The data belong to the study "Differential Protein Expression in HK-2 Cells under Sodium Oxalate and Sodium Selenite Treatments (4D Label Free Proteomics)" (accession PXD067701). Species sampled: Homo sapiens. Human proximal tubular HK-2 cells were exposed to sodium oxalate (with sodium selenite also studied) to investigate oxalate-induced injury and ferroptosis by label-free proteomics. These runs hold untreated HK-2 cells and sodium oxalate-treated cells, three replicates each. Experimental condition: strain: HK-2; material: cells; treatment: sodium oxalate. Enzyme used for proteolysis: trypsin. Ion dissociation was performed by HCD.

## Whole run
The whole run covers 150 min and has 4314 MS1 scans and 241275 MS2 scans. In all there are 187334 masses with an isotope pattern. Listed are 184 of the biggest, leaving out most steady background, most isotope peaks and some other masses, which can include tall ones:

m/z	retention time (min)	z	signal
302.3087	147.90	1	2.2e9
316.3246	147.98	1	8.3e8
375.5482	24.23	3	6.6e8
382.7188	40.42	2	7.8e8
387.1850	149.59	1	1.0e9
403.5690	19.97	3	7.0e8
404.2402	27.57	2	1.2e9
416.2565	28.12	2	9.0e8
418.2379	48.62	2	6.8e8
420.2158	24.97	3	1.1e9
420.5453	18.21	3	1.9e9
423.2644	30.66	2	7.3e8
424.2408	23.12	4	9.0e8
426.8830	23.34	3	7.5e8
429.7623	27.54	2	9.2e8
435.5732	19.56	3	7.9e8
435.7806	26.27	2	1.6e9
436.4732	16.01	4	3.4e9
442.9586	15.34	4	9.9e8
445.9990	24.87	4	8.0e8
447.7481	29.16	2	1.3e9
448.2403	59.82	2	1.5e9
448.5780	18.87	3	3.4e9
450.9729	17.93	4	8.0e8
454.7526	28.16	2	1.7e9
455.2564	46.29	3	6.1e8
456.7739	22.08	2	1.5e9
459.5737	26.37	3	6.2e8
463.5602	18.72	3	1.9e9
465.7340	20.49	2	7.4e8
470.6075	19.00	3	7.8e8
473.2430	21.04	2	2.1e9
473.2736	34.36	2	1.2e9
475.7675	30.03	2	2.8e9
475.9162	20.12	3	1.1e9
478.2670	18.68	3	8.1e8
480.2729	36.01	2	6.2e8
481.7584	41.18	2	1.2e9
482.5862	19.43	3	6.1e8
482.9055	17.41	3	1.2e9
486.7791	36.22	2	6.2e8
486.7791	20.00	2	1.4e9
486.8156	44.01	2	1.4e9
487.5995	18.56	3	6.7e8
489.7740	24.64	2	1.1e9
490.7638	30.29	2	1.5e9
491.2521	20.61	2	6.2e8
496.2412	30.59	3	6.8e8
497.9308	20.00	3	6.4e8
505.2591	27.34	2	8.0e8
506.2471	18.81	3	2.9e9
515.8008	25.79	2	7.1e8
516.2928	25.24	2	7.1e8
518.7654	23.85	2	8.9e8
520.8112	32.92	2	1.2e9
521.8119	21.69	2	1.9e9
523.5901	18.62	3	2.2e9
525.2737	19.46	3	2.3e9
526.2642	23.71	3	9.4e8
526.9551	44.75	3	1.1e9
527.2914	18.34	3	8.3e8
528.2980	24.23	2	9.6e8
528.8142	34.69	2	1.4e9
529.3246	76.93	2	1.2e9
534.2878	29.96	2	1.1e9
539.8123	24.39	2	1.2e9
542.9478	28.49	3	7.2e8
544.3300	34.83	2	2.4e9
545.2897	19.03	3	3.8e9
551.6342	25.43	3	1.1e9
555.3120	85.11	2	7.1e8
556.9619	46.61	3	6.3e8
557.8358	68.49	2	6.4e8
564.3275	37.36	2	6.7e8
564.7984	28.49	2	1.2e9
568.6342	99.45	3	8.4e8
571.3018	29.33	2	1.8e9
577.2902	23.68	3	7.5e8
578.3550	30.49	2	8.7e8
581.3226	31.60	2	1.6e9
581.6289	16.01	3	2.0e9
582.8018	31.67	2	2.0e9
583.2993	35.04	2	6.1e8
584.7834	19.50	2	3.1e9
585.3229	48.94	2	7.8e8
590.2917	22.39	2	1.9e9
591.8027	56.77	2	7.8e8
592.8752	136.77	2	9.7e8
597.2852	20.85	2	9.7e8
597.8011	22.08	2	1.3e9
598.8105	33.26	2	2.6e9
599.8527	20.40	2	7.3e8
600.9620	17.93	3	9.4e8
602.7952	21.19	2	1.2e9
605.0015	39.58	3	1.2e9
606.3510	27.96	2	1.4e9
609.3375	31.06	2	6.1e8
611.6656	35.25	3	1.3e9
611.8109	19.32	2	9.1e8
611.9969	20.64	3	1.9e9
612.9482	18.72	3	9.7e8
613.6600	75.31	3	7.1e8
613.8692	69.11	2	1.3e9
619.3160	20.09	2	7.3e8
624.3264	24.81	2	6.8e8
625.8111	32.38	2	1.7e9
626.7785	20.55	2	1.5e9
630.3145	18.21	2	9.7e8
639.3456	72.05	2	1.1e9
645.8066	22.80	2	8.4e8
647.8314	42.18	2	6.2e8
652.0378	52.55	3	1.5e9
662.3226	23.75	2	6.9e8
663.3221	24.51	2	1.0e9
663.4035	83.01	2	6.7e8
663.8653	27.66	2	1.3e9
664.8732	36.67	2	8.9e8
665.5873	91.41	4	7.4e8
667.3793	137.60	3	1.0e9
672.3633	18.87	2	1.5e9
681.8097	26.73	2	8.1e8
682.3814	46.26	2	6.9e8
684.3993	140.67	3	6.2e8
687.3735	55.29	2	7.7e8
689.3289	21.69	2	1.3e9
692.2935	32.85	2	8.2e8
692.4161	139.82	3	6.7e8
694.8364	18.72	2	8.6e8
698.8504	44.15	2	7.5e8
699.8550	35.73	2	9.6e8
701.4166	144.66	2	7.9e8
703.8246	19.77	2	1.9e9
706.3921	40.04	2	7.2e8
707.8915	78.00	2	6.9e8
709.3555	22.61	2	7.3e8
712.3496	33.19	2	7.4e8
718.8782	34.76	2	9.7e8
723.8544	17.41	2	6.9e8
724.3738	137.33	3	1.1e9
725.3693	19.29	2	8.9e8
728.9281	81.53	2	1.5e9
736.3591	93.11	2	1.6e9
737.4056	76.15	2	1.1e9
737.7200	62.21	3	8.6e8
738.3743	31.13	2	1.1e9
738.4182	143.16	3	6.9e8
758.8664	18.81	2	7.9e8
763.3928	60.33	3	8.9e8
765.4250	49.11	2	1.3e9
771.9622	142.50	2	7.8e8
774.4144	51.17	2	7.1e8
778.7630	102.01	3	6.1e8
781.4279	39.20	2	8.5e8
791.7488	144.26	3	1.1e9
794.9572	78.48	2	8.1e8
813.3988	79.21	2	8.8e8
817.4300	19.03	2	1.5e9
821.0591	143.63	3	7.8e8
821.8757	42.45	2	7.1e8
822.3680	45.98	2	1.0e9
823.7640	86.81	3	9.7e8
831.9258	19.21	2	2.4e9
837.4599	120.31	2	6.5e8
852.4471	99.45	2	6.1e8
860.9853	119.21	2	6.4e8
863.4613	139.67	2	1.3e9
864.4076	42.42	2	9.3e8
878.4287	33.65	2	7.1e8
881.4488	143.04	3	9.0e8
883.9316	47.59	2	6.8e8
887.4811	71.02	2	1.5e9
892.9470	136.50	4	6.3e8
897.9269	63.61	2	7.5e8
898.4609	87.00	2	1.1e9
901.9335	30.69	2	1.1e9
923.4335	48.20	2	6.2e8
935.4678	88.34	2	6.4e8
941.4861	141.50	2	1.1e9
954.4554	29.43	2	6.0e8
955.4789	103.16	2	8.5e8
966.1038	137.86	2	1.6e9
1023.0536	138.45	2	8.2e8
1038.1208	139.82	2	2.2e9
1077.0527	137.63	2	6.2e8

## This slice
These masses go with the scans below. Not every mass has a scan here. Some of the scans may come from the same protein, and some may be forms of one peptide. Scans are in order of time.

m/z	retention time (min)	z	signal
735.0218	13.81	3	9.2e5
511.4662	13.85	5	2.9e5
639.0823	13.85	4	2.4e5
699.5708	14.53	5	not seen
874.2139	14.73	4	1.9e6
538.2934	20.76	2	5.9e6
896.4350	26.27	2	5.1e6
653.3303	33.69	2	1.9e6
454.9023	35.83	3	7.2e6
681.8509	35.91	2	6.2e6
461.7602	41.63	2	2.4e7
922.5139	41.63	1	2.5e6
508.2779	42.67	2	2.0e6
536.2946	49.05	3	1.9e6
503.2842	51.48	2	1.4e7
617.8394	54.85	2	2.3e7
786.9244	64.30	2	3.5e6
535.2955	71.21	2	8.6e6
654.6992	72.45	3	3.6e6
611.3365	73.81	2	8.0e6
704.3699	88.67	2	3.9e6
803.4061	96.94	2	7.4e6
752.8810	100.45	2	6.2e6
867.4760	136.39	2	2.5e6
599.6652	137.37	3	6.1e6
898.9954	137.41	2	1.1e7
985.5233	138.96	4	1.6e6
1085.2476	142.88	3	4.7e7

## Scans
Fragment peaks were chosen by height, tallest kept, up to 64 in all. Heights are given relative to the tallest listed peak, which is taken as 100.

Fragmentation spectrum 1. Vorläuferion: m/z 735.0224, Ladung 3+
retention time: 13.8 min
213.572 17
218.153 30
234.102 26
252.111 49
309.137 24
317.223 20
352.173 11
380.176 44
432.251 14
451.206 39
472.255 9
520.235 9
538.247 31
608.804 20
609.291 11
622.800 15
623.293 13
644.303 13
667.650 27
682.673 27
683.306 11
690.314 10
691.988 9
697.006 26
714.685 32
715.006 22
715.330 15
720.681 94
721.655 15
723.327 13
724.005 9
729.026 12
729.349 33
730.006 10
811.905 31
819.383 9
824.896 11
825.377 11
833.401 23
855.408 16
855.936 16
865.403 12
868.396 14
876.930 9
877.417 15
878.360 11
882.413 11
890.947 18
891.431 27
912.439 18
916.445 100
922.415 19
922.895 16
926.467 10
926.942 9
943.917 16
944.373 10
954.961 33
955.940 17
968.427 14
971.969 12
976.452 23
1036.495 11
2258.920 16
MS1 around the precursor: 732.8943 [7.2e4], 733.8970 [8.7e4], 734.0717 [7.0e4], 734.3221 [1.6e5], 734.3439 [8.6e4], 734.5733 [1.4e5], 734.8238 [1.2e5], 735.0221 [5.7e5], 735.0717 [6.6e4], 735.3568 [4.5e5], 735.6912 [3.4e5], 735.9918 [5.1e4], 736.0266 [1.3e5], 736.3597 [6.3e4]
Top hit: no reliable match

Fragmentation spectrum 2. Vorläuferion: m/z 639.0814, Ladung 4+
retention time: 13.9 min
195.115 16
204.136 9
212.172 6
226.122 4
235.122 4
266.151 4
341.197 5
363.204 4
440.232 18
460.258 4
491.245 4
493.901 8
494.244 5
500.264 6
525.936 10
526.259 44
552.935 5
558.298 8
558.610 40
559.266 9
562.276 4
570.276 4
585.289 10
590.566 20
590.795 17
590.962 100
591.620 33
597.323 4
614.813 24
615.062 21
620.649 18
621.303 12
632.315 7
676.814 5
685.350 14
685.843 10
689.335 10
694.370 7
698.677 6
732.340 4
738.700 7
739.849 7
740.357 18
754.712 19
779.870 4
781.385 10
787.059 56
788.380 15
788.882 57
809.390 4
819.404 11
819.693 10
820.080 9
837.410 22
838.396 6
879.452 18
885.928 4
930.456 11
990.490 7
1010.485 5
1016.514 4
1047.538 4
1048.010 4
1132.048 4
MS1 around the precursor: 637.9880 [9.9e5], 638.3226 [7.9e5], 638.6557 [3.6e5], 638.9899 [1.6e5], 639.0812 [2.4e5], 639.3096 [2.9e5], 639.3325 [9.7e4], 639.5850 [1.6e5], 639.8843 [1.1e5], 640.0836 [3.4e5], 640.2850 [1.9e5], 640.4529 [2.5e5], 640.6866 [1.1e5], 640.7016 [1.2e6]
Top hit: PPPPAPHPQQHPQQHPQNQAHGK
Confidence: near certain, 99%
Other contenders: none
Peak labels:
| m/z | ion |
|---|---|
| 787.059 | y21(3+) |
| 614.813 | y22(4+) |
| 615.062 | y22(4+) 13C |
| 754.712 | y20(3+) |
| 879.452 | y8 |
| 620.649 | y16(3+) |
| 440.232 | y8(2+) |
| 195.115 | b2 |
| 685.350 | y12(2+) |
| 930.456 | y16(2+) |
| 819.404 | y22(3+) |
| 204.136 | y2 |
| 990.490 | y17-17(2+) |
| 694.370 | b7 |
| 632.315 | b12-18(2+) |
| 500.264 | internal PPAPH |
| 698.677 | y18(3+) |
| 341.197 | y3 |
| 676.814 | y12-17(2+) |
| 1047.538 | b10 |
| 363.204 | internal PPPA |
| 597.323 | internal PPPAPH |
| 809.390 | y14-17(2+) |
| 460.258 | b5 |
| 266.151 | internal PPA |
| 1016.514 | y9 |

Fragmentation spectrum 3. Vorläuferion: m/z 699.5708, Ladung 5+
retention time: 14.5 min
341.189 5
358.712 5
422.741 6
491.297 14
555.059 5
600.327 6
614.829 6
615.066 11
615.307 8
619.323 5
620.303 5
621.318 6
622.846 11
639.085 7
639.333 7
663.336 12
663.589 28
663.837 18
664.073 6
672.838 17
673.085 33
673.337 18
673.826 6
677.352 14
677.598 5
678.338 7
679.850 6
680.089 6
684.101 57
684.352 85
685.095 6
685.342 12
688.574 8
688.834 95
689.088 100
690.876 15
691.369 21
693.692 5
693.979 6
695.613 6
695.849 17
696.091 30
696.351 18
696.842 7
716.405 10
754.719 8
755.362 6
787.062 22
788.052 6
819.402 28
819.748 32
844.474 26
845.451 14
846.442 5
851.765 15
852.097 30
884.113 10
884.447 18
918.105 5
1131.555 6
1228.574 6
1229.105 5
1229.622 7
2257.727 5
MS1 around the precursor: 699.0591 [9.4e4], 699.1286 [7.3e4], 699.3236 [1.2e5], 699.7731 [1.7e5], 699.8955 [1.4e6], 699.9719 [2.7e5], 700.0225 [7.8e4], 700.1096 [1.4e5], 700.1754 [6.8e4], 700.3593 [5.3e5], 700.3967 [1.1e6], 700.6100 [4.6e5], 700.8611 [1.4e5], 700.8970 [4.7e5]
Against scan 2, the neutral mass is about 940.52 Da heavier. The peaks in common include that scan's y3, y12(2+), y20(3+), y21(3+) and y22(3+).
Top hit: KPPPAPQQPPPPPAPHPQQHPQQHPQNQAHGK
Confidence: very likely, 90%
Other contenders: none
Peak labels:
| m/z | ion |
|---|---|
| 852.097 | y23(3+) 13C |
| 819.402 | y22(3+) |
| 844.474 | b8 |
| 787.062 | y21(3+) |
| 884.447 | y24(3+) 13C |
| 851.765 | y23(3+) |
| 491.297 | b5 |
| 685.342 | y12(2+) |
| 716.405 | b7 |
| 884.113 | y24(3+) |
| 754.719 | y20(3+) |
| 422.741 | b8(2+) |
| 1131.555 | y20(2+) |
| 358.712 | b7(2+) |
| 341.189 | y3 |

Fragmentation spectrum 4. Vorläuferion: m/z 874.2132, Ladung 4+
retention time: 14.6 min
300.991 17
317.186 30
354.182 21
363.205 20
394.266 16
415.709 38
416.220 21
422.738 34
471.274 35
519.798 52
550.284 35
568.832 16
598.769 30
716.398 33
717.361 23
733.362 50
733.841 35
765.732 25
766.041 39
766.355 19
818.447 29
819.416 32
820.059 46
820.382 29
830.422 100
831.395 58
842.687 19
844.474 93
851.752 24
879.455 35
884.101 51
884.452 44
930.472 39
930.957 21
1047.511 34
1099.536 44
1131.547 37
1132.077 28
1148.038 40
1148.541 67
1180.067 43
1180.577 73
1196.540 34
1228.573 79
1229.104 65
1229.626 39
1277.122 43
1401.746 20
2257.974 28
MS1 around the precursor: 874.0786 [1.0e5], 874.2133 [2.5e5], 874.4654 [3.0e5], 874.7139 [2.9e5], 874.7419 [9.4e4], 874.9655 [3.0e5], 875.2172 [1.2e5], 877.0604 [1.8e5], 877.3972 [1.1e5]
Same neutral mass as scan 3, at another charge and at about the same time. The peaks in common include that scan's b7, b8, b8(2+), y20(2+), y22(3+), y23(3+) and y24(3+).
Top hit: KPPPAPQQPPPPPAPHPQQHPQQHPQNQAHGK
Confidence: very likely, 90%
Other contenders: none
Peak labels:
| m/z | ion |
|---|---|
| 844.474 | b8 |
| 1180.577 | y21(2+) 13C |
| 519.798 | b10(2+) |
| 884.101 | y24(3+) |
| 1180.067 | y21(2+) |
| 1277.122 | y23(2+) |
| 930.472 | y16(2+) |
| 1131.547 | y20(2+) |
| 879.455 | y8 |
| 1047.511 | y18(2+) |
| 422.738 | b8(2+) |
| 716.398 | b7 |
| 819.416 | y22(3+) |
| 851.752 | y23(3+) |
| 363.205 | internal PPPA |

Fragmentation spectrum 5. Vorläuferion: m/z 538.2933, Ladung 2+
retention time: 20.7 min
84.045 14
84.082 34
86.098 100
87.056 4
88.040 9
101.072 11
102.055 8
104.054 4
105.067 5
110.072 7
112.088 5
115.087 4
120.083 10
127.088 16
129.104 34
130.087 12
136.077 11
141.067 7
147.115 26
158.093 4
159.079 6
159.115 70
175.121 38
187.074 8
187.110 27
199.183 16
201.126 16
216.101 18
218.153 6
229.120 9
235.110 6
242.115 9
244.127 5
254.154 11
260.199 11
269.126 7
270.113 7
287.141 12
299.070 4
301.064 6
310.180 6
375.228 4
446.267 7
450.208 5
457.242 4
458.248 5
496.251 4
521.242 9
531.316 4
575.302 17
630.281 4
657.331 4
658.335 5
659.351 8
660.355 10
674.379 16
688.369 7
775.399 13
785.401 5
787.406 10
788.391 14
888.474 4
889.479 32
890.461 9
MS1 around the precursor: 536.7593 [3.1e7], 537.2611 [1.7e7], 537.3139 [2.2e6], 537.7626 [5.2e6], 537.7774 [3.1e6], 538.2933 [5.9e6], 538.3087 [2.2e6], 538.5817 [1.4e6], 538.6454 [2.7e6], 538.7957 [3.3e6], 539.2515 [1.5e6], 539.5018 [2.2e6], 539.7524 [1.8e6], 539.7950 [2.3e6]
Top hit: SVSQVEADLK
Confidence: near certain, 99%
Other contenders: none
Peak labels:
| m/z | ion |
|---|---|
| 86.098 | immonium L/I |
| 159.115 | a2 |
| 129.104 | y1-18 |
| 84.082 | immonium K-17 |
| 889.479 | y8 |
| 187.110 | b2 |
| 147.115 | y1 |
| 674.379 | y6 |
| 84.045 | immonium E-18 |
| 130.087 | y1-17 |
| 101.072 | immonium Q |
| 260.199 | y2 |
| 88.040 | immonium D |
| 102.055 | immonium E |
| 446.267 | y4 |
| 375.228 | y3 |

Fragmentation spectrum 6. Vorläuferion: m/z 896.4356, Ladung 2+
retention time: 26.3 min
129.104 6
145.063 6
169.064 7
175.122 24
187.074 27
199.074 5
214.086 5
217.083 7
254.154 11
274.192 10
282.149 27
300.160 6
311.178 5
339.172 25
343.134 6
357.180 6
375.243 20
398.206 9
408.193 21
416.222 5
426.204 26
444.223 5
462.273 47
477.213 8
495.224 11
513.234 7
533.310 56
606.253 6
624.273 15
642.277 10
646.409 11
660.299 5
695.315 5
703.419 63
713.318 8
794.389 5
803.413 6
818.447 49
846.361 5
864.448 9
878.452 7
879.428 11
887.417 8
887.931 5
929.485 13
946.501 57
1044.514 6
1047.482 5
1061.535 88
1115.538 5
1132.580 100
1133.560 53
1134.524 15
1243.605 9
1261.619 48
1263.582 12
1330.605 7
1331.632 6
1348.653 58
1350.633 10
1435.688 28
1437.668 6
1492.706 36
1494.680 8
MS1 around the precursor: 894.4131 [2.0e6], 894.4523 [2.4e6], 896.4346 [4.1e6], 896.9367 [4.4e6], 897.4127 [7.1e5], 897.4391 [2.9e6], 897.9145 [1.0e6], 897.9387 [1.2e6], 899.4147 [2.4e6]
Top hit: EGLGSSEADQDGLASTVR
Confidence: near certain, 99%
Other contenders: none
Peak labels:
| m/z | ion |
|---|---|
| 1132.580 | y11 |
| 1061.535 | y10 |
| 703.419 | y7 |
| 1348.653 | y13 |
| 946.501 | y9 |
| 533.310 | y5 |
| 818.447 | y8 |
| 1261.619 | y12 |
| 462.273 | y4 |
| 1492.706 | y15 |
| 1435.688 | y14 |
| 187.074 | b2 |
| 282.149 | b3-18 |
| 426.204 | b5-18 |
| 339.172 | b4-18 |
| 175.122 | y1 |
| 375.243 | y3 |
| 929.485 | y9-17 |
| 642.277 | b7-18 |
| 274.192 | y2 |
| 1243.605 | y12-18 |
| 713.318 | b8-18 |
| 217.083 | internal SE |
| 513.234 | b6-18 |
| 1330.605 | b14 |
| 169.064 | b2-18 |
| 1331.632 | y13-17 |
| 300.160 | b3 |
| 145.063 | internal GS |
| 1044.514 | y10-17 |
| 357.180 | b4 |
| 660.299 | b7 |
| 199.074 | internal SE-18 |
| 794.389 | y16-18(2+) |
| 846.361 | b9 |
| 1115.538 | y11-17 |

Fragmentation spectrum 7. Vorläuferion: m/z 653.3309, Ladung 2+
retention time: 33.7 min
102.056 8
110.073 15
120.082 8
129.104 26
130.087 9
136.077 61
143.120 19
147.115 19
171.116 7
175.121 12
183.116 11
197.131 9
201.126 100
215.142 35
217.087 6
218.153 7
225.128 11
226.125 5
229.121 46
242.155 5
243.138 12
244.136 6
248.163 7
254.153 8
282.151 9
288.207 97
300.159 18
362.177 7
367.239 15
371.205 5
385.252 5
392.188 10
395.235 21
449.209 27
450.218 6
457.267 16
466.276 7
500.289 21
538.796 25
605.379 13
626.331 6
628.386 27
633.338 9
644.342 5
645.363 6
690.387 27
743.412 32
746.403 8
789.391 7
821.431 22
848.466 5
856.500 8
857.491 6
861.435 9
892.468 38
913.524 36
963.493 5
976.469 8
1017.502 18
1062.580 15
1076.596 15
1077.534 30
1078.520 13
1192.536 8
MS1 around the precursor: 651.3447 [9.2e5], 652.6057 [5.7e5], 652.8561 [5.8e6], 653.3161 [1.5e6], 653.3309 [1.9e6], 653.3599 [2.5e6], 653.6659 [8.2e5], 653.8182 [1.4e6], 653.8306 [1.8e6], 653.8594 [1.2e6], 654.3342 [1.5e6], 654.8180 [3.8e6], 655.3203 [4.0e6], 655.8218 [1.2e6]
Top hit: DINDNEPIFTK
Confidence: near certain, 99%
Other contenders: none
Peak labels:
| m/z | ion |
|---|---|
| 201.126 | a2 |
| 229.121 | b2 |
| 1077.534 | y9 |
| 129.104 | y1-18 |
| 395.235 | y3 |
| 147.115 | y1 |
| 605.379 | y5 |
| 130.087 | y1-17 |
| 120.082 | immonium F |
| 102.056 | immonium E |
| 248.163 | y2 |
| 963.493 | y8 |
| 848.466 | y7 |

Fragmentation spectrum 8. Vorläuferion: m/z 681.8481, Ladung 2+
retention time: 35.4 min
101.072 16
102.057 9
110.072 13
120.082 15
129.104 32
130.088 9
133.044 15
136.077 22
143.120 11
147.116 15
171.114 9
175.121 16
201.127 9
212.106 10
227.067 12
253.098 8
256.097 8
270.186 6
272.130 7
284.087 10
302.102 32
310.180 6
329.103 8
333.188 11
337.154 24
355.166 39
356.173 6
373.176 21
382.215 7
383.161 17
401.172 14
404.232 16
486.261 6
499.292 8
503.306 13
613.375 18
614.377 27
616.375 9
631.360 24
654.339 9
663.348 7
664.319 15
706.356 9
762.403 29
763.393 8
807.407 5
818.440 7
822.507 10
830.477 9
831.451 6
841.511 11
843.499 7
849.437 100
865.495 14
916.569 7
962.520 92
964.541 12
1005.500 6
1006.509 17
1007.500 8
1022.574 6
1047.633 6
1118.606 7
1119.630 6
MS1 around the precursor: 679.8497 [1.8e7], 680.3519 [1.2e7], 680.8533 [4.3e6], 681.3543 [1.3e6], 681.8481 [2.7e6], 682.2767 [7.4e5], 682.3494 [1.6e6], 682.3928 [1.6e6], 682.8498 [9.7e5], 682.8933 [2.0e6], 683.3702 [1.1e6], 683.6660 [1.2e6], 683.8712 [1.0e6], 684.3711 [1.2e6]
Top hit: EDGVLSMQVASAR
Confidence: near certain, 99%
Other contenders: none
Peak labels:
| m/z | ion |
|---|---|
| 849.437 | y8 |
| 962.520 | y9 |
| 302.102 | b3 |
| 762.403 | y7 |
| 631.360 | y6 |
| 373.176 | a4 |
| 383.161 | b4-18 |
| 175.121 | y1 |
| 101.072 | immonium Q |
| 404.232 | y4 |
| 401.172 | b4 |
| 227.067 | b2-18 |
| 333.188 | y3 |
| 143.120 | internal VA-28 |
| 171.114 | internal VA |
| 201.127 | internal LS |
| 102.057 | a1 |
| 1118.606 | y11 |
| 272.130 | internal DGV |
| 270.186 | internal GVL |

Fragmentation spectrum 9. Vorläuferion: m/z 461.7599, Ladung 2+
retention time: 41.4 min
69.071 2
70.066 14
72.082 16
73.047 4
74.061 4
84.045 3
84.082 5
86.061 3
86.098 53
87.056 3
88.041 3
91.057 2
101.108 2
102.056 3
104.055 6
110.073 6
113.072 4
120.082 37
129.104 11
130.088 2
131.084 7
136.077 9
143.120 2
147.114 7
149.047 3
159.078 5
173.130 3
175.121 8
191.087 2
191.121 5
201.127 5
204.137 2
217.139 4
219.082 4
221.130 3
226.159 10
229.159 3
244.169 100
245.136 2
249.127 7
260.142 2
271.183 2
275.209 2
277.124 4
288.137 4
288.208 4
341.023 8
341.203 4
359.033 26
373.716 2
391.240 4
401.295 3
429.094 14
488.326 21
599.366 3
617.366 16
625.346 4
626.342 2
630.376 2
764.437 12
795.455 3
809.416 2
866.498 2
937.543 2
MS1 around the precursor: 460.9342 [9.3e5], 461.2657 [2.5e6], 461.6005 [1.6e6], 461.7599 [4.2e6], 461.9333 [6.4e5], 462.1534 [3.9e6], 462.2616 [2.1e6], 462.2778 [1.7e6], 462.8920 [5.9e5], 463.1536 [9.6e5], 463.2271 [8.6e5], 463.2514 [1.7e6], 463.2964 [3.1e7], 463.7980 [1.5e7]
Top hit: GTFESILR
Confidence: near certain, 99%
Other contenders: none
Peak labels:
| m/z | ion |
|---|---|
| 86.098 | immonium L/I |
| 120.082 | immonium F |
| 488.326 | y4 |
| 617.366 | y5 |
| 764.437 | y6 |
| 175.121 | y1 |
| 131.084 | a2 |
| 159.078 | b2 |
| 288.137 | b3-18 |
| 74.061 | immonium T |
| 288.208 | y2 |
| 401.295 | y3 |
| 84.045 | immonium E-18 |
| 599.366 | y5-18 |
| 102.056 | immonium E |
| 271.183 | y2-17 |
| 373.716 | y6-18(2+) |

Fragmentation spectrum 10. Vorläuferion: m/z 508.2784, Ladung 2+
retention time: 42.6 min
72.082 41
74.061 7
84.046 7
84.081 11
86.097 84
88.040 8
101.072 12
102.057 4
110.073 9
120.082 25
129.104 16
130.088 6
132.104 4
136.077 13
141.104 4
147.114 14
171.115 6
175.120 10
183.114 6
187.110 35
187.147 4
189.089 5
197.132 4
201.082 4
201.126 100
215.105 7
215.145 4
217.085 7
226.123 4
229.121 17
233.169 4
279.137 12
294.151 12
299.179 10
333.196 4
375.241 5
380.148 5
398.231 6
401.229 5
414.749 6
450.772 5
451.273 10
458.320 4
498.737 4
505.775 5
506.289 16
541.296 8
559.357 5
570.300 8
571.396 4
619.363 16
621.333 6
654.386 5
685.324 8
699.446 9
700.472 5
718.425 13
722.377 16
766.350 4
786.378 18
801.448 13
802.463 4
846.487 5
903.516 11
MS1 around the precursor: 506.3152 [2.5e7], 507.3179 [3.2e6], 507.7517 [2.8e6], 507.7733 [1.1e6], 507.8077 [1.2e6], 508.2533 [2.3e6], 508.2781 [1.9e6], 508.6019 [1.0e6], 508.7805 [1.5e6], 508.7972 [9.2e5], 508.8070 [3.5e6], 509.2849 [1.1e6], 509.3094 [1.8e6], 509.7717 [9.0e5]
Top hit: DVFLHAWK
Confidence: toss-up, 55%
Other contenders: none
Peak labels:
| m/z | ion |
|---|---|
| 86.097 | immonium L/I |
| 72.082 | immonium V |
| 187.110 | a2 |
| 120.082 | immonium F |
| 129.104 | y1-18 |
| 147.114 | y1 |
| 801.448 | y6 |
| 84.081 | immonium K-17 |
| 110.073 | immonium H |
| 88.040 | a1 |
| 541.296 | y4 |
| 215.105 | b2 |
| 130.088 | y1-17 |
| 401.229 | y6(2+) |
| 654.386 | y5 |
| 333.196 | y2 |

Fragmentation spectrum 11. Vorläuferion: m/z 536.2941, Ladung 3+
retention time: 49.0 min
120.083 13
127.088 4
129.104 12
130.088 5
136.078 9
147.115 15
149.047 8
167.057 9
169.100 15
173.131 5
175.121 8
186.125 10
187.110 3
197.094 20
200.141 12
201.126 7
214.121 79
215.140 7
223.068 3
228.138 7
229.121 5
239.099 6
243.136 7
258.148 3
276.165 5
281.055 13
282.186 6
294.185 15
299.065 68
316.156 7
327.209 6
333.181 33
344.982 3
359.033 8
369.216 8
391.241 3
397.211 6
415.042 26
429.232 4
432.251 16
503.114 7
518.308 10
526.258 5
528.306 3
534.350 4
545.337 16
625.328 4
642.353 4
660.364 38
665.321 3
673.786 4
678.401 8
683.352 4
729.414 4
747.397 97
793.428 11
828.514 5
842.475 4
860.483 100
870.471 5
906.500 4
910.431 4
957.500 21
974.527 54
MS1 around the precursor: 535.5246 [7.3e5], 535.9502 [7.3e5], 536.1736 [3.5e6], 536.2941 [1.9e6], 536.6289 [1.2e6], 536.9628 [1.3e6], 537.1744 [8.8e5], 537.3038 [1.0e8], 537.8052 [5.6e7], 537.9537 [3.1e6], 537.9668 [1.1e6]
Top hit: EKQDTVIDGSFIVR
Confidence: toss-up, 60%
Other contenders: none
Peak labels:
| m/z | ion |
|---|---|
| 120.083 | immonium F |
| 793.428 | y7 |
| 678.401 | y6 |
| 175.121 | y1 |
| 906.500 | y8 |
| 683.352 | b6-18 |
| 534.350 | y4 |
| 258.148 | b2 |

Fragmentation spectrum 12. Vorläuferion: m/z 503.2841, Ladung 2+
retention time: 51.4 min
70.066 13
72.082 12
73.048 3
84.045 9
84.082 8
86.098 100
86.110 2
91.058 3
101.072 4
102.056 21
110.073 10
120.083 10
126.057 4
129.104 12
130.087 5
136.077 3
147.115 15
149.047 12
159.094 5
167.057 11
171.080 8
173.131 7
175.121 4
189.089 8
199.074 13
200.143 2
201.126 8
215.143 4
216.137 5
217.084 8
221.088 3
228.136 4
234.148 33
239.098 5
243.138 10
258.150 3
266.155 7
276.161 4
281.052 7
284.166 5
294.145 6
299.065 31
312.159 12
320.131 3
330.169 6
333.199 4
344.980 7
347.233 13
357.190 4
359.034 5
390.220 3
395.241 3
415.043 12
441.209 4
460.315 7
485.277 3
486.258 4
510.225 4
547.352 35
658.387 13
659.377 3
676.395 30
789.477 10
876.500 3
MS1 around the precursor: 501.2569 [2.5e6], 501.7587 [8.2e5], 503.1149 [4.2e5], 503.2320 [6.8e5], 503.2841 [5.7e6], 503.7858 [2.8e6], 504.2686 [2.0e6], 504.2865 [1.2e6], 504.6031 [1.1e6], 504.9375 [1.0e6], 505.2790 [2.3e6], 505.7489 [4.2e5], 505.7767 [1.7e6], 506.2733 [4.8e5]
Top hit: ESLESLLSK
Confidence: near certain, 99%
Other contenders: none
Peak labels:
| m/z | ion |
|---|---|
| 86.098 | immonium L/I |
| 547.352 | y5 |
| 234.148 | y2 |
| 676.395 | y6 |
| 102.056 | a1 |
| 147.115 | y1 |
| 199.074 | b2-18 |
| 347.233 | y3 |
| 658.387 | y6-18 |
| 129.104 | y1-18 |
| 312.159 | b3-18 |
| 243.138 | internal LE |
| 789.477 | y7 |
| 84.045 | immonium E-18 |
| 84.082 | immonium K-17 |
| 201.126 | internal SL |
| 189.089 | a2 |
| 217.084 | b2 |
| 173.131 | internal SL-28 |
| 460.315 | y4 |
| 330.169 | b3 |
| 130.087 | y1-17 |
| 216.137 | y2-18 |
| 215.143 | internal LE-28 |
| 441.209 | b4-18 |
| 395.241 | y7(2+) |
| 876.500 | y8 |
| 659.377 | y6-17 |

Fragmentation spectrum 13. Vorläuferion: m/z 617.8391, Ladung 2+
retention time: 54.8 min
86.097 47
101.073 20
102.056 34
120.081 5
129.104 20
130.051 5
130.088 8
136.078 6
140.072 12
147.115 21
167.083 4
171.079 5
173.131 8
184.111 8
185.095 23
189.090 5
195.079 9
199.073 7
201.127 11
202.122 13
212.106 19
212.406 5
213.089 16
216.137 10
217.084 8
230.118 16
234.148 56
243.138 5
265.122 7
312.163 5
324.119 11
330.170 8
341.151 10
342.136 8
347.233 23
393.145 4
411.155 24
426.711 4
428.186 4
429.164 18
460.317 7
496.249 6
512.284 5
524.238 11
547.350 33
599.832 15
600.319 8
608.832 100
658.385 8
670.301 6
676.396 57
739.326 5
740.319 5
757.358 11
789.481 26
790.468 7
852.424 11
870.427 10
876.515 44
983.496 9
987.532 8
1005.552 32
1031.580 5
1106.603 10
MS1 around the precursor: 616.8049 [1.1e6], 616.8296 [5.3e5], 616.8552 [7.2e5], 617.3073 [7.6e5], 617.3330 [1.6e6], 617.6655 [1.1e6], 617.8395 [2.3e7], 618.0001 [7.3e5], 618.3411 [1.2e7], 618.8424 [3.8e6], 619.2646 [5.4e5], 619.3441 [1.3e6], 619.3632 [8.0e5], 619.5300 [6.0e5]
Against scan 12, the neutral mass is about 229.11 Da heavier. The peaks in common include scan 12's y1, y2, y3, y4, y5, y6, y7 and y8.
Top hit: QTESLESLLSK
Confidence: near certain, 99%
Other contenders: none
Peak labels:
| m/z | ion |
|---|---|
| 608.832 | precursor-18(2+) |
| 676.396 | y6 |
| 234.148 | y2 |
| 86.097 | immonium L/I |
| 876.515 | y8 |
| 102.056 | immonium E |
| 547.350 | y5 |
| 1005.552 | y9 |
| 789.481 | y7 |
| 347.233 | y3 |
| 147.115 | y1 |
| 129.104 | y1-18 |
| 101.073 | a1 |
| 212.106 | b2-18 |
| 429.164 | b4-17 |
| 213.089 | b2-17 |
| 230.118 | b2 |
| 202.122 | a2 |
| 201.127 | internal SL |
| 870.427 | b8-18 |
| 341.151 | b3-18 |
| 1106.603 | y10 |
| 216.137 | y2-18 |
| 342.136 | b3-17 |
| 130.088 | y1-17 |
| 658.385 | y6-18 |
| 173.131 | internal SL-28 |
| 330.170 | internal ESL |
| 217.084 | internal ES |
| 199.073 | internal ES-18 |
| 460.317 | y4 |
| 189.090 | internal ES-28 |
| 243.138 | internal LE |
| 428.186 | b4-18 |

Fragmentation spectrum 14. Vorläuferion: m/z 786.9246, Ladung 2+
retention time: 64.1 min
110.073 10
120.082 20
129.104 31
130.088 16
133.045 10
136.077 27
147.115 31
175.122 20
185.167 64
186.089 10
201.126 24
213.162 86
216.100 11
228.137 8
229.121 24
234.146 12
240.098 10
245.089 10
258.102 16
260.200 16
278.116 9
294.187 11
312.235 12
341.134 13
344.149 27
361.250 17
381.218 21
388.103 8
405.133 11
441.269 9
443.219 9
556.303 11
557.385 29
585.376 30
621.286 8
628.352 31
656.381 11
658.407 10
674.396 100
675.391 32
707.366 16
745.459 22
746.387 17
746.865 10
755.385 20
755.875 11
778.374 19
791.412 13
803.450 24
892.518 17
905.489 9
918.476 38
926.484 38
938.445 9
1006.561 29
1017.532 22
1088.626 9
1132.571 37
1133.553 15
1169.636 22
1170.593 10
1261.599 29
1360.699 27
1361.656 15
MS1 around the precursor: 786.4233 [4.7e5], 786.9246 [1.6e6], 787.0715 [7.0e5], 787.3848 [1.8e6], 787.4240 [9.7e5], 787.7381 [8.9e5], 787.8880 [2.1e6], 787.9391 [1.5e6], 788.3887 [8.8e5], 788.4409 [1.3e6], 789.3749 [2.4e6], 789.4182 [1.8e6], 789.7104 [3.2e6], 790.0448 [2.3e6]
Top hit: IVVEDVDEPPVFSK
Confidence: near certain, 99%
Other contenders: none
Peak labels:
| m/z | ion |
|---|---|
| 674.396 | y6 |
| 213.162 | b2 |
| 185.167 | a2 |
| 918.476 | y8 |
| 1132.571 | y10 |
| 129.104 | y1-18 |
| 147.115 | y1 |
| 1261.599 | y11 |
| 1360.699 | y12 |
| 344.149 | internal VED |
| 803.450 | y7 |
| 1017.532 | y9 |
| 381.218 | y3 |
| 120.082 | immonium F |
| 130.088 | y1-17 |
| 234.146 | y2 |
| 312.235 | b3 |
| 656.381 | y6-18 |
| 556.303 | b5 |
| 443.219 | internal VVED |
| 441.269 | b4 |

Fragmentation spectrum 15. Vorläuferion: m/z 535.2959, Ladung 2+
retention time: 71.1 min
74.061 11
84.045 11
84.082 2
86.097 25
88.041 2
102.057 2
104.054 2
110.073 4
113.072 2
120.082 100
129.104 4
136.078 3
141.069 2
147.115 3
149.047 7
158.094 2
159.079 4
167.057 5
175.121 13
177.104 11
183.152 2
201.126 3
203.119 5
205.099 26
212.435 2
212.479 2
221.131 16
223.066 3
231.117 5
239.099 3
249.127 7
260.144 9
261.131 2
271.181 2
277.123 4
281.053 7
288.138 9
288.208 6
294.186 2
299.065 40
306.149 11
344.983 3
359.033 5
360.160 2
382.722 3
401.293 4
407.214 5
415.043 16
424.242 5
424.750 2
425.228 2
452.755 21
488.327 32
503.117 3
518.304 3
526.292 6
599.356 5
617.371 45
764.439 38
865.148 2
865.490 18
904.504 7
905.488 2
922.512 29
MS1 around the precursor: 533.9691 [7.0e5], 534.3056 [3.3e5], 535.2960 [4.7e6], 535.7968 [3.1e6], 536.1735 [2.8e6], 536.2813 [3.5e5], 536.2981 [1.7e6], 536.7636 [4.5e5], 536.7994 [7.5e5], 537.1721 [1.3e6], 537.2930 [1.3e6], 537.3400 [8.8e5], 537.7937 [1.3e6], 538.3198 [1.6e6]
Against scan 9, this peptide measures about 147.07 Da heavier. The peaks in common include scan 9's y1, y2, y3, y4, y5 and y6. Shifted by that mass: that scan's b2 to 306.149 (b3 here).
Top hit: FGTFESILR
Confidence: near certain, 99%
Other contenders: none
Peak labels:
| m/z | ion |
|---|---|
| 120.082 | immonium F |
| 617.371 | y5 |
| 764.439 | y6 |
| 488.327 | y4 |
| 922.512 | y8 |
| 205.099 | b2 |
| 86.097 | immonium L/I |
| 452.755 | y8-18(2+) |
| 865.490 | y7 |
| 221.131 | internal TF-28 |
| 175.121 | y1 |
| 84.045 | immonium E-18 |
| 74.061 | immonium T |
| 177.104 | a2 |
| 306.149 | b3 |
| 288.138 | b3-18 |
| 904.504 | y8-18 |
| 249.127 | internal TF |
| 288.208 | y2 |
| 526.292 | precursor-18(2+) |
| 231.117 | internal TF-18 |
| 599.356 | y5-18 |
| 424.242 | y7-18(2+) |
| 159.079 | internal GT |
| 277.123 | internal FE |
| 401.293 | y3 |
| 382.722 | y6(2+) |
| 201.126 | internal SI |
| 102.057 | immonium E |
| 905.488 | y8-17 |
| 141.069 | internal GT-18 |
| 271.181 | y2-17 |
| 158.094 | y1-17 |

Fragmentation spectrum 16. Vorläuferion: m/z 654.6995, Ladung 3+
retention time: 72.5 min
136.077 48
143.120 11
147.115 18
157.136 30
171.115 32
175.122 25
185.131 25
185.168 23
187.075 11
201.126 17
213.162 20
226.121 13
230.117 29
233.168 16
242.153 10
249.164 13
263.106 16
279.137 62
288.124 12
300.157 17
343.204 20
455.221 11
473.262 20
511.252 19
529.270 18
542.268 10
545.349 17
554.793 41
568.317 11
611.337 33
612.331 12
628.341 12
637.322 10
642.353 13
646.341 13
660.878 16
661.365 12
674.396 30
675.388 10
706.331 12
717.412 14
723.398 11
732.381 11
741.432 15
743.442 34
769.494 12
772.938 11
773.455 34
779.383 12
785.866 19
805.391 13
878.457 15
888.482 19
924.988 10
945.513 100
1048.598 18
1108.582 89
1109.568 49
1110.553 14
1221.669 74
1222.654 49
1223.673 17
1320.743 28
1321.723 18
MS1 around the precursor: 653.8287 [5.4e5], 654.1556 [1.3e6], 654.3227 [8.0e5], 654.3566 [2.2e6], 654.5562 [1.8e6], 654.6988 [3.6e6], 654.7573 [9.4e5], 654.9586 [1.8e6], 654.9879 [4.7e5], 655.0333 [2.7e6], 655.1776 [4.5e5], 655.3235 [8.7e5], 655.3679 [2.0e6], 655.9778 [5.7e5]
Top hit: LGETQLVLYGDVEELKR
Confidence: near certain, 99%
Other contenders: none
Peak labels:
| m/z | ion |
|---|---|
| 945.513 | y8 |
| 1108.582 | y9 |
| 1221.669 | y10 |
| 136.077 | immonium Y |
| 554.793 | y9(2+) |
| 773.455 | y6 |
| 611.337 | y10(2+) |
| 171.115 | b2 |
| 674.396 | y5 |
| 230.117 | internal TQ |
| 1320.743 | y11 |
| 175.122 | y1 |
| 185.168 | internal LV-28 |
| 213.162 | internal LV |
| 473.262 | y8(2+) |
| 343.204 | internal TQL |
| 511.252 | b5-18 |
| 888.482 | y7 |
| 529.270 | b5 |
| 545.349 | y4 |
| 300.157 | b3 |
| 660.878 | y11(2+) |
| 741.432 | b7 |
| 717.412 | y12(2+) |
| 642.353 | b6 |
| 288.124 | internal GET |
| 143.120 | a2 |
| 187.075 | internal GE |
| 772.938 | y13-17(2+) |
| 242.153 | internal QL |
| 924.988 | y16(2+) |

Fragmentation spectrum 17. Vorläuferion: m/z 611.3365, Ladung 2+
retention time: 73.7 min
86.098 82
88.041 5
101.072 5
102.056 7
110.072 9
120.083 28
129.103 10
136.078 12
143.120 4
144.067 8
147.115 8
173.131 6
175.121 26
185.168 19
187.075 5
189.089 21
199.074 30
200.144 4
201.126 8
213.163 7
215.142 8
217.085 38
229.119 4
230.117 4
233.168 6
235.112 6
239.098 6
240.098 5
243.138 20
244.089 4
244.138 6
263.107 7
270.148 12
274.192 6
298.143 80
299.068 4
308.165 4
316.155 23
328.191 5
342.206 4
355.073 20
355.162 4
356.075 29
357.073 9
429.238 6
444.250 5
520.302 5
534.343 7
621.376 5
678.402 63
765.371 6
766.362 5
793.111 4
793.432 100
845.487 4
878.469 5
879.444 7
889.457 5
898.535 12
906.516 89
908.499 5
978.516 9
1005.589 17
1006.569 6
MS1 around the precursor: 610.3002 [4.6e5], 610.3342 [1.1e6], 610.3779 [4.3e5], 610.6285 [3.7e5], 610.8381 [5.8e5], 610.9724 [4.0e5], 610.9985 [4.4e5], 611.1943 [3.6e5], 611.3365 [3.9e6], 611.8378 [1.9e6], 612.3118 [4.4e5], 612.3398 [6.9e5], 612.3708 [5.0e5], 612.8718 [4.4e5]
Top hit: DTVIDGSFIVR
Confidence: near certain, 99%
Other contenders: none
Peak labels:
| m/z | ion |
|---|---|
| 793.432 | y7 |
| 906.516 | y8 |
| 86.098 | immonium L/I |
| 298.143 | b3-18 |
| 678.402 | y6 |
| 217.085 | b2 |
| 199.074 | b2-18 |
| 120.083 | immonium F |
| 175.121 | y1 |
| 316.155 | b3 |
| 189.089 | a2 |
| 185.168 | internal VI-28 |
| 1005.589 | y9 |
| 201.126 | internal TV |
| 534.343 | y4 |
| 213.163 | internal VI |
| 173.131 | internal TV-28 |
| 235.112 | internal SF |
| 429.238 | b4 |
| 274.192 | y2 |
| 328.191 | internal VID |
| 88.041 | a1 |
| 621.376 | y5 |
| 229.119 | internal ID |

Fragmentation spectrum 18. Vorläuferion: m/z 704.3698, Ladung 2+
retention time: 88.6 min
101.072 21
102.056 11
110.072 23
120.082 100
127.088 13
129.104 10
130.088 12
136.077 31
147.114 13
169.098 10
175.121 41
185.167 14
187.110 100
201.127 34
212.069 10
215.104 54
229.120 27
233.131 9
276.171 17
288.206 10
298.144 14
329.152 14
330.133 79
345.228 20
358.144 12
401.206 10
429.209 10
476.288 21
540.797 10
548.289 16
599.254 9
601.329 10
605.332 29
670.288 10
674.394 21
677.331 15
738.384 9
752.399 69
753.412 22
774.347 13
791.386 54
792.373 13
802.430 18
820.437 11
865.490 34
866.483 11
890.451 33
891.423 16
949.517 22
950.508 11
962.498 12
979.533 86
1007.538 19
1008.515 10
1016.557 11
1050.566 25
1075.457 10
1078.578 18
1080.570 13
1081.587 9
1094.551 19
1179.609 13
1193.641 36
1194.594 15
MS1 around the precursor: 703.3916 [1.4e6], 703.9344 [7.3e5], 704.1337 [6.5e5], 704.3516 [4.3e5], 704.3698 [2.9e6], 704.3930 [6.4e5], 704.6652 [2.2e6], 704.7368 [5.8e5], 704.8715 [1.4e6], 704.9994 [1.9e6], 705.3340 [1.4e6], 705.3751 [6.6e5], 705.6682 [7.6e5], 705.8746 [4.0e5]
Top hit: DVDVNLFESTIR
Confidence: near certain, 99%
Other contenders: none
Peak labels:
| m/z | ion |
|---|---|
| 120.082 | immonium F |
| 187.110 | a2 |
| 979.533 | y8 |
| 330.133 | b3 |
| 752.399 | y6 |
| 215.104 | b2 |
| 175.121 | y1 |
| 1193.641 | y10 |
| 865.490 | y7 |
| 605.332 | y5 |
| 476.288 | y4 |
| 962.498 | y8-17 |
| 102.056 | immonium E |
| 429.209 | b4 |
| 401.206 | a4 |
| 288.206 | y2 |
Apparently also in the isolation window: APEAWDYGQGFVNEEMIR [z=3] - b2 169.098, b3 298.144, y4 548.289, b6 670.288, y5 677.331, y7 890.451, b10 1075.457

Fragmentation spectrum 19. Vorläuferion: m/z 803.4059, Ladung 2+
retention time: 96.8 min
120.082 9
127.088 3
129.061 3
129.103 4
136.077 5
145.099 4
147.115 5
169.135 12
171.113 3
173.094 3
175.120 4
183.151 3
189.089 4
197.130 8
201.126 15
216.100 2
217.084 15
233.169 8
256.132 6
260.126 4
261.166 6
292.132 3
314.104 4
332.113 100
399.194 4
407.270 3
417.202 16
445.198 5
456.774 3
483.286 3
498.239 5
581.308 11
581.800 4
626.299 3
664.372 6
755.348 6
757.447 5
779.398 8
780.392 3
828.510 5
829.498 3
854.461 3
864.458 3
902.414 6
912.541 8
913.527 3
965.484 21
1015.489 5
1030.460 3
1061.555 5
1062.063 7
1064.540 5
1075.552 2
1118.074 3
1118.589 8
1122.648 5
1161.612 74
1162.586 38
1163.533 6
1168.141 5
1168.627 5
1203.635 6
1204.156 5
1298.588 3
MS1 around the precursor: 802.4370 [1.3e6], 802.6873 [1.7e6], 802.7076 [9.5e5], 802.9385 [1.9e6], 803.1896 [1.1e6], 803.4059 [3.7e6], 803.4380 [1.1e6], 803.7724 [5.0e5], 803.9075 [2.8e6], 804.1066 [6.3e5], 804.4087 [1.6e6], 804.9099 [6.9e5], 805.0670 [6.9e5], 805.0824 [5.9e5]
Top hit: TDDIPVWDQEFLK
Confidence: near certain, 99%
Other contenders: none
Peak labels:
| m/z | ion |
|---|---|
| 332.113 | b3 |
| 1161.612 | y9 |
| 965.484 | y7 |
| 417.202 | a4 |
| 217.084 | b2 |
| 169.135 | internal PV-28 |
| 581.308 | y9(2+) |
| 120.082 | immonium F |
| 779.398 | y6 |
| 197.130 | internal PV |
| 755.348 | internal PVWDQE |
| 664.372 | y5 |
| 147.115 | y1 |
| 445.198 | b4 |
| 498.239 | internal PVWD |
| 314.104 | b3-18 |
| 189.089 | a2 |
| 129.103 | y1-18 |
| 626.299 | internal PVWDQ |
| 407.270 | y3 |

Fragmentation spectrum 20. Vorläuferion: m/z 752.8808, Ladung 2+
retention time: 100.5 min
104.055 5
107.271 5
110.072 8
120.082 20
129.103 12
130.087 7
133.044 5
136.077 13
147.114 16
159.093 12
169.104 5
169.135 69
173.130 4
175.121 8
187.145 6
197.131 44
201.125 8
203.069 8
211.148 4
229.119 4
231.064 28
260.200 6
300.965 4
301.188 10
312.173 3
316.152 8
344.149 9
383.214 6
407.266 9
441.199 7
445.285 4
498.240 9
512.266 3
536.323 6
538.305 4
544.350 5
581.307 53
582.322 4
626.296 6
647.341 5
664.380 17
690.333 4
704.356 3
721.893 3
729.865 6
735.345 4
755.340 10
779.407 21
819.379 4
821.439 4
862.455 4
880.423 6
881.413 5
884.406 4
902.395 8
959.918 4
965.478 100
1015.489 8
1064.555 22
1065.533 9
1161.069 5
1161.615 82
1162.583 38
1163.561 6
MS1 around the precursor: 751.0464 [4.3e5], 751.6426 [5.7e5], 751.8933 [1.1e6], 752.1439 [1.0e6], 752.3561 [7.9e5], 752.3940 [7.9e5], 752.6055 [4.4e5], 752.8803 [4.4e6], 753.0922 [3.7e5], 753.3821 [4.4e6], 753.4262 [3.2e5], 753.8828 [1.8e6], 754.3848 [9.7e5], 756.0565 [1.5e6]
Compared with scan 19, the neutral mass is about 101.05 Da lighter. The peaks in common include scan 19's y1, y3, y5, y6, y7, y9 and y9(2+). Shifted by that mass: that scan's b3 to 231.064 (b2 here), b4 to 344.149 (b3 here).
Top hit: DDIPVWDQEFLK
Confidence: near certain, 99%
Other contenders: none
Peak labels:
| m/z | ion |
|---|---|
| 965.478 | y7 |
| 1161.615 | y9 |
| 169.135 | internal PV-28 |
| 581.307 | y9(2+) |
| 197.131 | internal PV |
| 231.064 | b2 |
| 1064.555 | y8 |
| 779.407 | y6 |
| 120.082 | immonium F |
| 664.380 | y5 |
| 147.114 | y1 |
| 159.093 | immonium W |
| 129.103 | y1-18 |
| 755.340 | internal PVWDQE |
| 498.240 | internal PVWD |
| 407.266 | y3 |
| 344.149 | b3 |
| 203.069 | a2 |
| 316.152 | a3 |
| 201.125 | internal DI-28 |
| 130.087 | y1-17 |
| 441.199 | b4 |
| 383.214 | internal PVW |
| 260.200 | y2 |
| 536.323 | y4 |
| 647.341 | y5-17 |
| 211.148 | internal IP |
| 229.119 | internal DI |

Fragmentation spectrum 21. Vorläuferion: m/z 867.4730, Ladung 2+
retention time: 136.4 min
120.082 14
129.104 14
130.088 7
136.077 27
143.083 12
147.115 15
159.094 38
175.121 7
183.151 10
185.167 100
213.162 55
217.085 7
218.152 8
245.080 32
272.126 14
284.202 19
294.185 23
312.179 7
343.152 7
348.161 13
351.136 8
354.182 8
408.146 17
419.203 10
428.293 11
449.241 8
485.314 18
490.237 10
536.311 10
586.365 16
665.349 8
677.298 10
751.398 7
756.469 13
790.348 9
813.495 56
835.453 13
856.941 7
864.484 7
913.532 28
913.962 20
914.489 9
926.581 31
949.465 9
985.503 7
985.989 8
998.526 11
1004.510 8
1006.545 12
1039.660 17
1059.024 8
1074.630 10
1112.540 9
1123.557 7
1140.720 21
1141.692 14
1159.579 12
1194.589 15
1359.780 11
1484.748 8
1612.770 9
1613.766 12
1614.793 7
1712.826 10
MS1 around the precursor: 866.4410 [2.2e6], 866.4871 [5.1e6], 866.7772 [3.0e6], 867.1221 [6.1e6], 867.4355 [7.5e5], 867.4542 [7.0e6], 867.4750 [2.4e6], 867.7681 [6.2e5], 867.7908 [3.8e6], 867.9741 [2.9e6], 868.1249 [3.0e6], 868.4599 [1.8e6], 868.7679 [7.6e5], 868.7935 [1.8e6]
Top hit: DEYWTLIGGITGPIAK
Confidence: near certain, 99%
Other contenders: none
Peak labels:
| m/z | ion |
|---|---|
| 813.495 | y9 |
| 159.094 | immonium W |
| 245.080 | b2 |
| 926.581 | y10 |
| 136.077 | immonium Y |
| 1140.720 | y12 |
| 284.202 | internal LIG |
| 485.314 | y5 |
| 1039.660 | y11 |
| 408.146 | b3 |
| 586.365 | y6 |
| 147.115 | y1 |
| 129.104 | y1-18 |
| 756.469 | y8 |
| 428.293 | y4 |
| 790.348 | b6-18 |
| 218.152 | y2 |
| 217.085 | a2 |
| 130.088 | y1-17 |

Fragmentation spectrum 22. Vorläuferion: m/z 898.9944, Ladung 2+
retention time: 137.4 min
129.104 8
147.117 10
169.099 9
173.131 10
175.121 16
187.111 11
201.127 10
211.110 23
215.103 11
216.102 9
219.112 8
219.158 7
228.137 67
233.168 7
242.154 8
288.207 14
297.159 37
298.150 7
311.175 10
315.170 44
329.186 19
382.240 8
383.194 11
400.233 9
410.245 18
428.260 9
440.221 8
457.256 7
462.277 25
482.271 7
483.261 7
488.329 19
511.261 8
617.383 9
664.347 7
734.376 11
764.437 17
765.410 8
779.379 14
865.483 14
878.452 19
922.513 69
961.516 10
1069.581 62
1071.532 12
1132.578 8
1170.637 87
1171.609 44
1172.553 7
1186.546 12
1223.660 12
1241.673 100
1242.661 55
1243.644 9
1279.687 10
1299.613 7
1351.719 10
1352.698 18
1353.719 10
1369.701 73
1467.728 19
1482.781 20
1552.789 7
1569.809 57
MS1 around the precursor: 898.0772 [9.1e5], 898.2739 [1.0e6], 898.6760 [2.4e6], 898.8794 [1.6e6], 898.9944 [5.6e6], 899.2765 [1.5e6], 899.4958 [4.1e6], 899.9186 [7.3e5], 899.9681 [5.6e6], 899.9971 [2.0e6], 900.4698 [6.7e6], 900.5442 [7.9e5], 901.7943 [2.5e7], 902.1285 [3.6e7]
Compared with scan 15, the neutral mass is about 727.40 Da heavier. Shared peaks include that scan's y1, y2, y4, y6, y7 and y8.
Top hit: VQSLQATFGTFESILR
Confidence: near certain, 99%
Other contenders: none
Peak labels:
| m/z | ion |
|---|---|
| 1241.673 | y11 |
| 1170.637 | y10 |
| 1369.701 | y12 |
| 922.513 | y8 |
| 228.137 | b2 |
| 1069.581 | y9 |
| 1569.809 | y14 |
| 315.170 | b3 |
| 297.159 | b3-18 |
| 211.110 | b2-17 |
| 1482.781 | y13 |
| 329.186 | internal QSL |
| 488.329 | y4 |
| 410.245 | b4-18 |
| 1352.698 | y12-17 |
| 764.437 | y6 |
| 175.121 | y1 |
| 865.483 | y7 |
| 288.207 | y2 |
| 1223.660 | y11-18 |
| 311.175 | internal QSL-18 |
| 1351.719 | y12-18 |
| 201.127 | internal SL |
| 173.131 | internal SL-28 |
| 428.260 | b4 |
| 216.102 | internal QS |
| 242.154 | internal LQ |
| 1552.789 | y14-17 |

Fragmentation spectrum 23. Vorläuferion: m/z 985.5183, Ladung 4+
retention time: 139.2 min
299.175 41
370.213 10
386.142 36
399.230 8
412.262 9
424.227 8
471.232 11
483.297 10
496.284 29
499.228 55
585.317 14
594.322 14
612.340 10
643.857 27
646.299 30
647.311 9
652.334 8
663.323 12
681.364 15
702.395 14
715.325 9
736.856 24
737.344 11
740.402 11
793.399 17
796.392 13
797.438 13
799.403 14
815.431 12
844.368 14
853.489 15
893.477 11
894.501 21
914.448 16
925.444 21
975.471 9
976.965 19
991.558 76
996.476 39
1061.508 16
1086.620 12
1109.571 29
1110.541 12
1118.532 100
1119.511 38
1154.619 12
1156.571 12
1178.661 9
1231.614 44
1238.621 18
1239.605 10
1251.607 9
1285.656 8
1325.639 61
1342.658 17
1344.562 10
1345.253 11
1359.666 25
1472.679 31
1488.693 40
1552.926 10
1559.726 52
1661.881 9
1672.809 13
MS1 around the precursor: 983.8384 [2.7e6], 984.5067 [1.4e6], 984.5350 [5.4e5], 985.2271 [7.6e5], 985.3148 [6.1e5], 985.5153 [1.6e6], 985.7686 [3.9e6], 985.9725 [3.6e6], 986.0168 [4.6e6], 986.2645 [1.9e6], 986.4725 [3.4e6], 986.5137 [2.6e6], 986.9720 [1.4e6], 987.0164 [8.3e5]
Top hit: SGALGSSQSDFLTPPVGGAPWAVATTVVMYPPPPPPPHR
Confidence: toss-up, 60%
Other contenders: none
Peak labels:
| m/z | ion |
|---|---|
| 991.558 | y9 |
| 496.284 | y9(2+) |
| 894.501 | y8 |
| 797.438 | y7 |
| 1154.619 | y10 |
| 1251.607 | b13 |
| 399.230 | y7(2+) |
| 1285.656 | y11 |
Apparently also in the isolation window: GQLLAEQLGFDFFEASAK [z=2] - b3 299.175, b4 412.262, b5 483.297, b6 612.340, y6 652.334, b7 740.402, y7 799.403, b8 853.489, y9 1061.508, y10 1118.532, y11 1231.614, y12 1359.666

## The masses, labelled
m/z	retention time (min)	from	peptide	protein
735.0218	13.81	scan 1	unknown	-
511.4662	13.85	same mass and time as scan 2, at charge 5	PPPPAPHPQQHPQQHPQNQAHGK	CKAP4
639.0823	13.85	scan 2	PPPPAPHPQQHPQQHPQNQAHGK	CKAP4
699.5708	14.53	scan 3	KPPPAPQQPPPPPAPHPQQHPQQHPQNQAHGK	CKAP4
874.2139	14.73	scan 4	KPPPAPQQPPPPPAPHPQQHPQQHPQNQAHGK	CKAP4
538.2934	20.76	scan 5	SVSQVEADLK	CKAP4
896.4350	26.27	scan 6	EGLGSSEADQDGLASTVR	CKAP4
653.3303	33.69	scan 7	DINDNEPIFTK	CDH6
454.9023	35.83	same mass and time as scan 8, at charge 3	EDGVLSMQVASAR	CKAP4
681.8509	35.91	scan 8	EDGVLSMQVASAR	CKAP4
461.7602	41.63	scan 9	GTFESILR	CKAP4
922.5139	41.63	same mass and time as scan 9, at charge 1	GTFESILR	CKAP4
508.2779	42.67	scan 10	DVFLHAWK (uncertain)	MAN1B1, if the peptide is right
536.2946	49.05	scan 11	EKQDTVIDGSFIVR (uncertain)	ITIH4 of Bos taurus, a contaminant, if the peptide is right
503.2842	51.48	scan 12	ESLESLLSK	CKAP4
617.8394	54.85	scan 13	QTESLESLLSK	CKAP4
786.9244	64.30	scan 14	IVVEDVDEPPVFSK	CDH6
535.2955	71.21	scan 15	FGTFESILR	CKAP4
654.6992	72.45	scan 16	LGETQLVLYGDVEELKR	CKAP4
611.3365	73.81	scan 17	DTVIDGSFIVR	ITIH4 of Bos taurus, a contaminant
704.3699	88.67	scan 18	DVDVNLFESTIR	MAN1B1
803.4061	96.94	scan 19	TDDIPVWDQEFLK	SKP1
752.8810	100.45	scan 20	DDIPVWDQEFLK	SKP1
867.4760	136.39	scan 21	DEYWTLIGGITGPIAK	S100A16
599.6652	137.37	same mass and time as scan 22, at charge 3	VQSLQATFGTFESILR	CKAP4
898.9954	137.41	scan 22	VQSLQATFGTFESILR	CKAP4
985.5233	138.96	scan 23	SGALGSSQSDFLTPPVGGAPWAVATTVVMYPPPPPPPHR (uncertain)	MAN1B1, if the peptide is right
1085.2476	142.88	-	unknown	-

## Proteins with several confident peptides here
- Scans 2, 3, 4, 5, 6, 8, 9, 12, 13, 15, 16 and 22: 11 peptides of Cytoskeleton-associated protein 4 (CKAP4, Q07065). These scans cover residues 35-66, 162-177, 417-440, 456-473, 475-491 and 542-551 of its 602 residues.
- Scans 7 and 14: 2 peptides of Cadherin-6 (CDH6, P55285). These scans cover residues 151-161 and 372-385 of its 790 residues.
- Scans 19 and 20: 2 peptides of S-phase kinase-associated protein 1 (SKP1, P63208). These scans cover residues 82-94 of its 163 residues.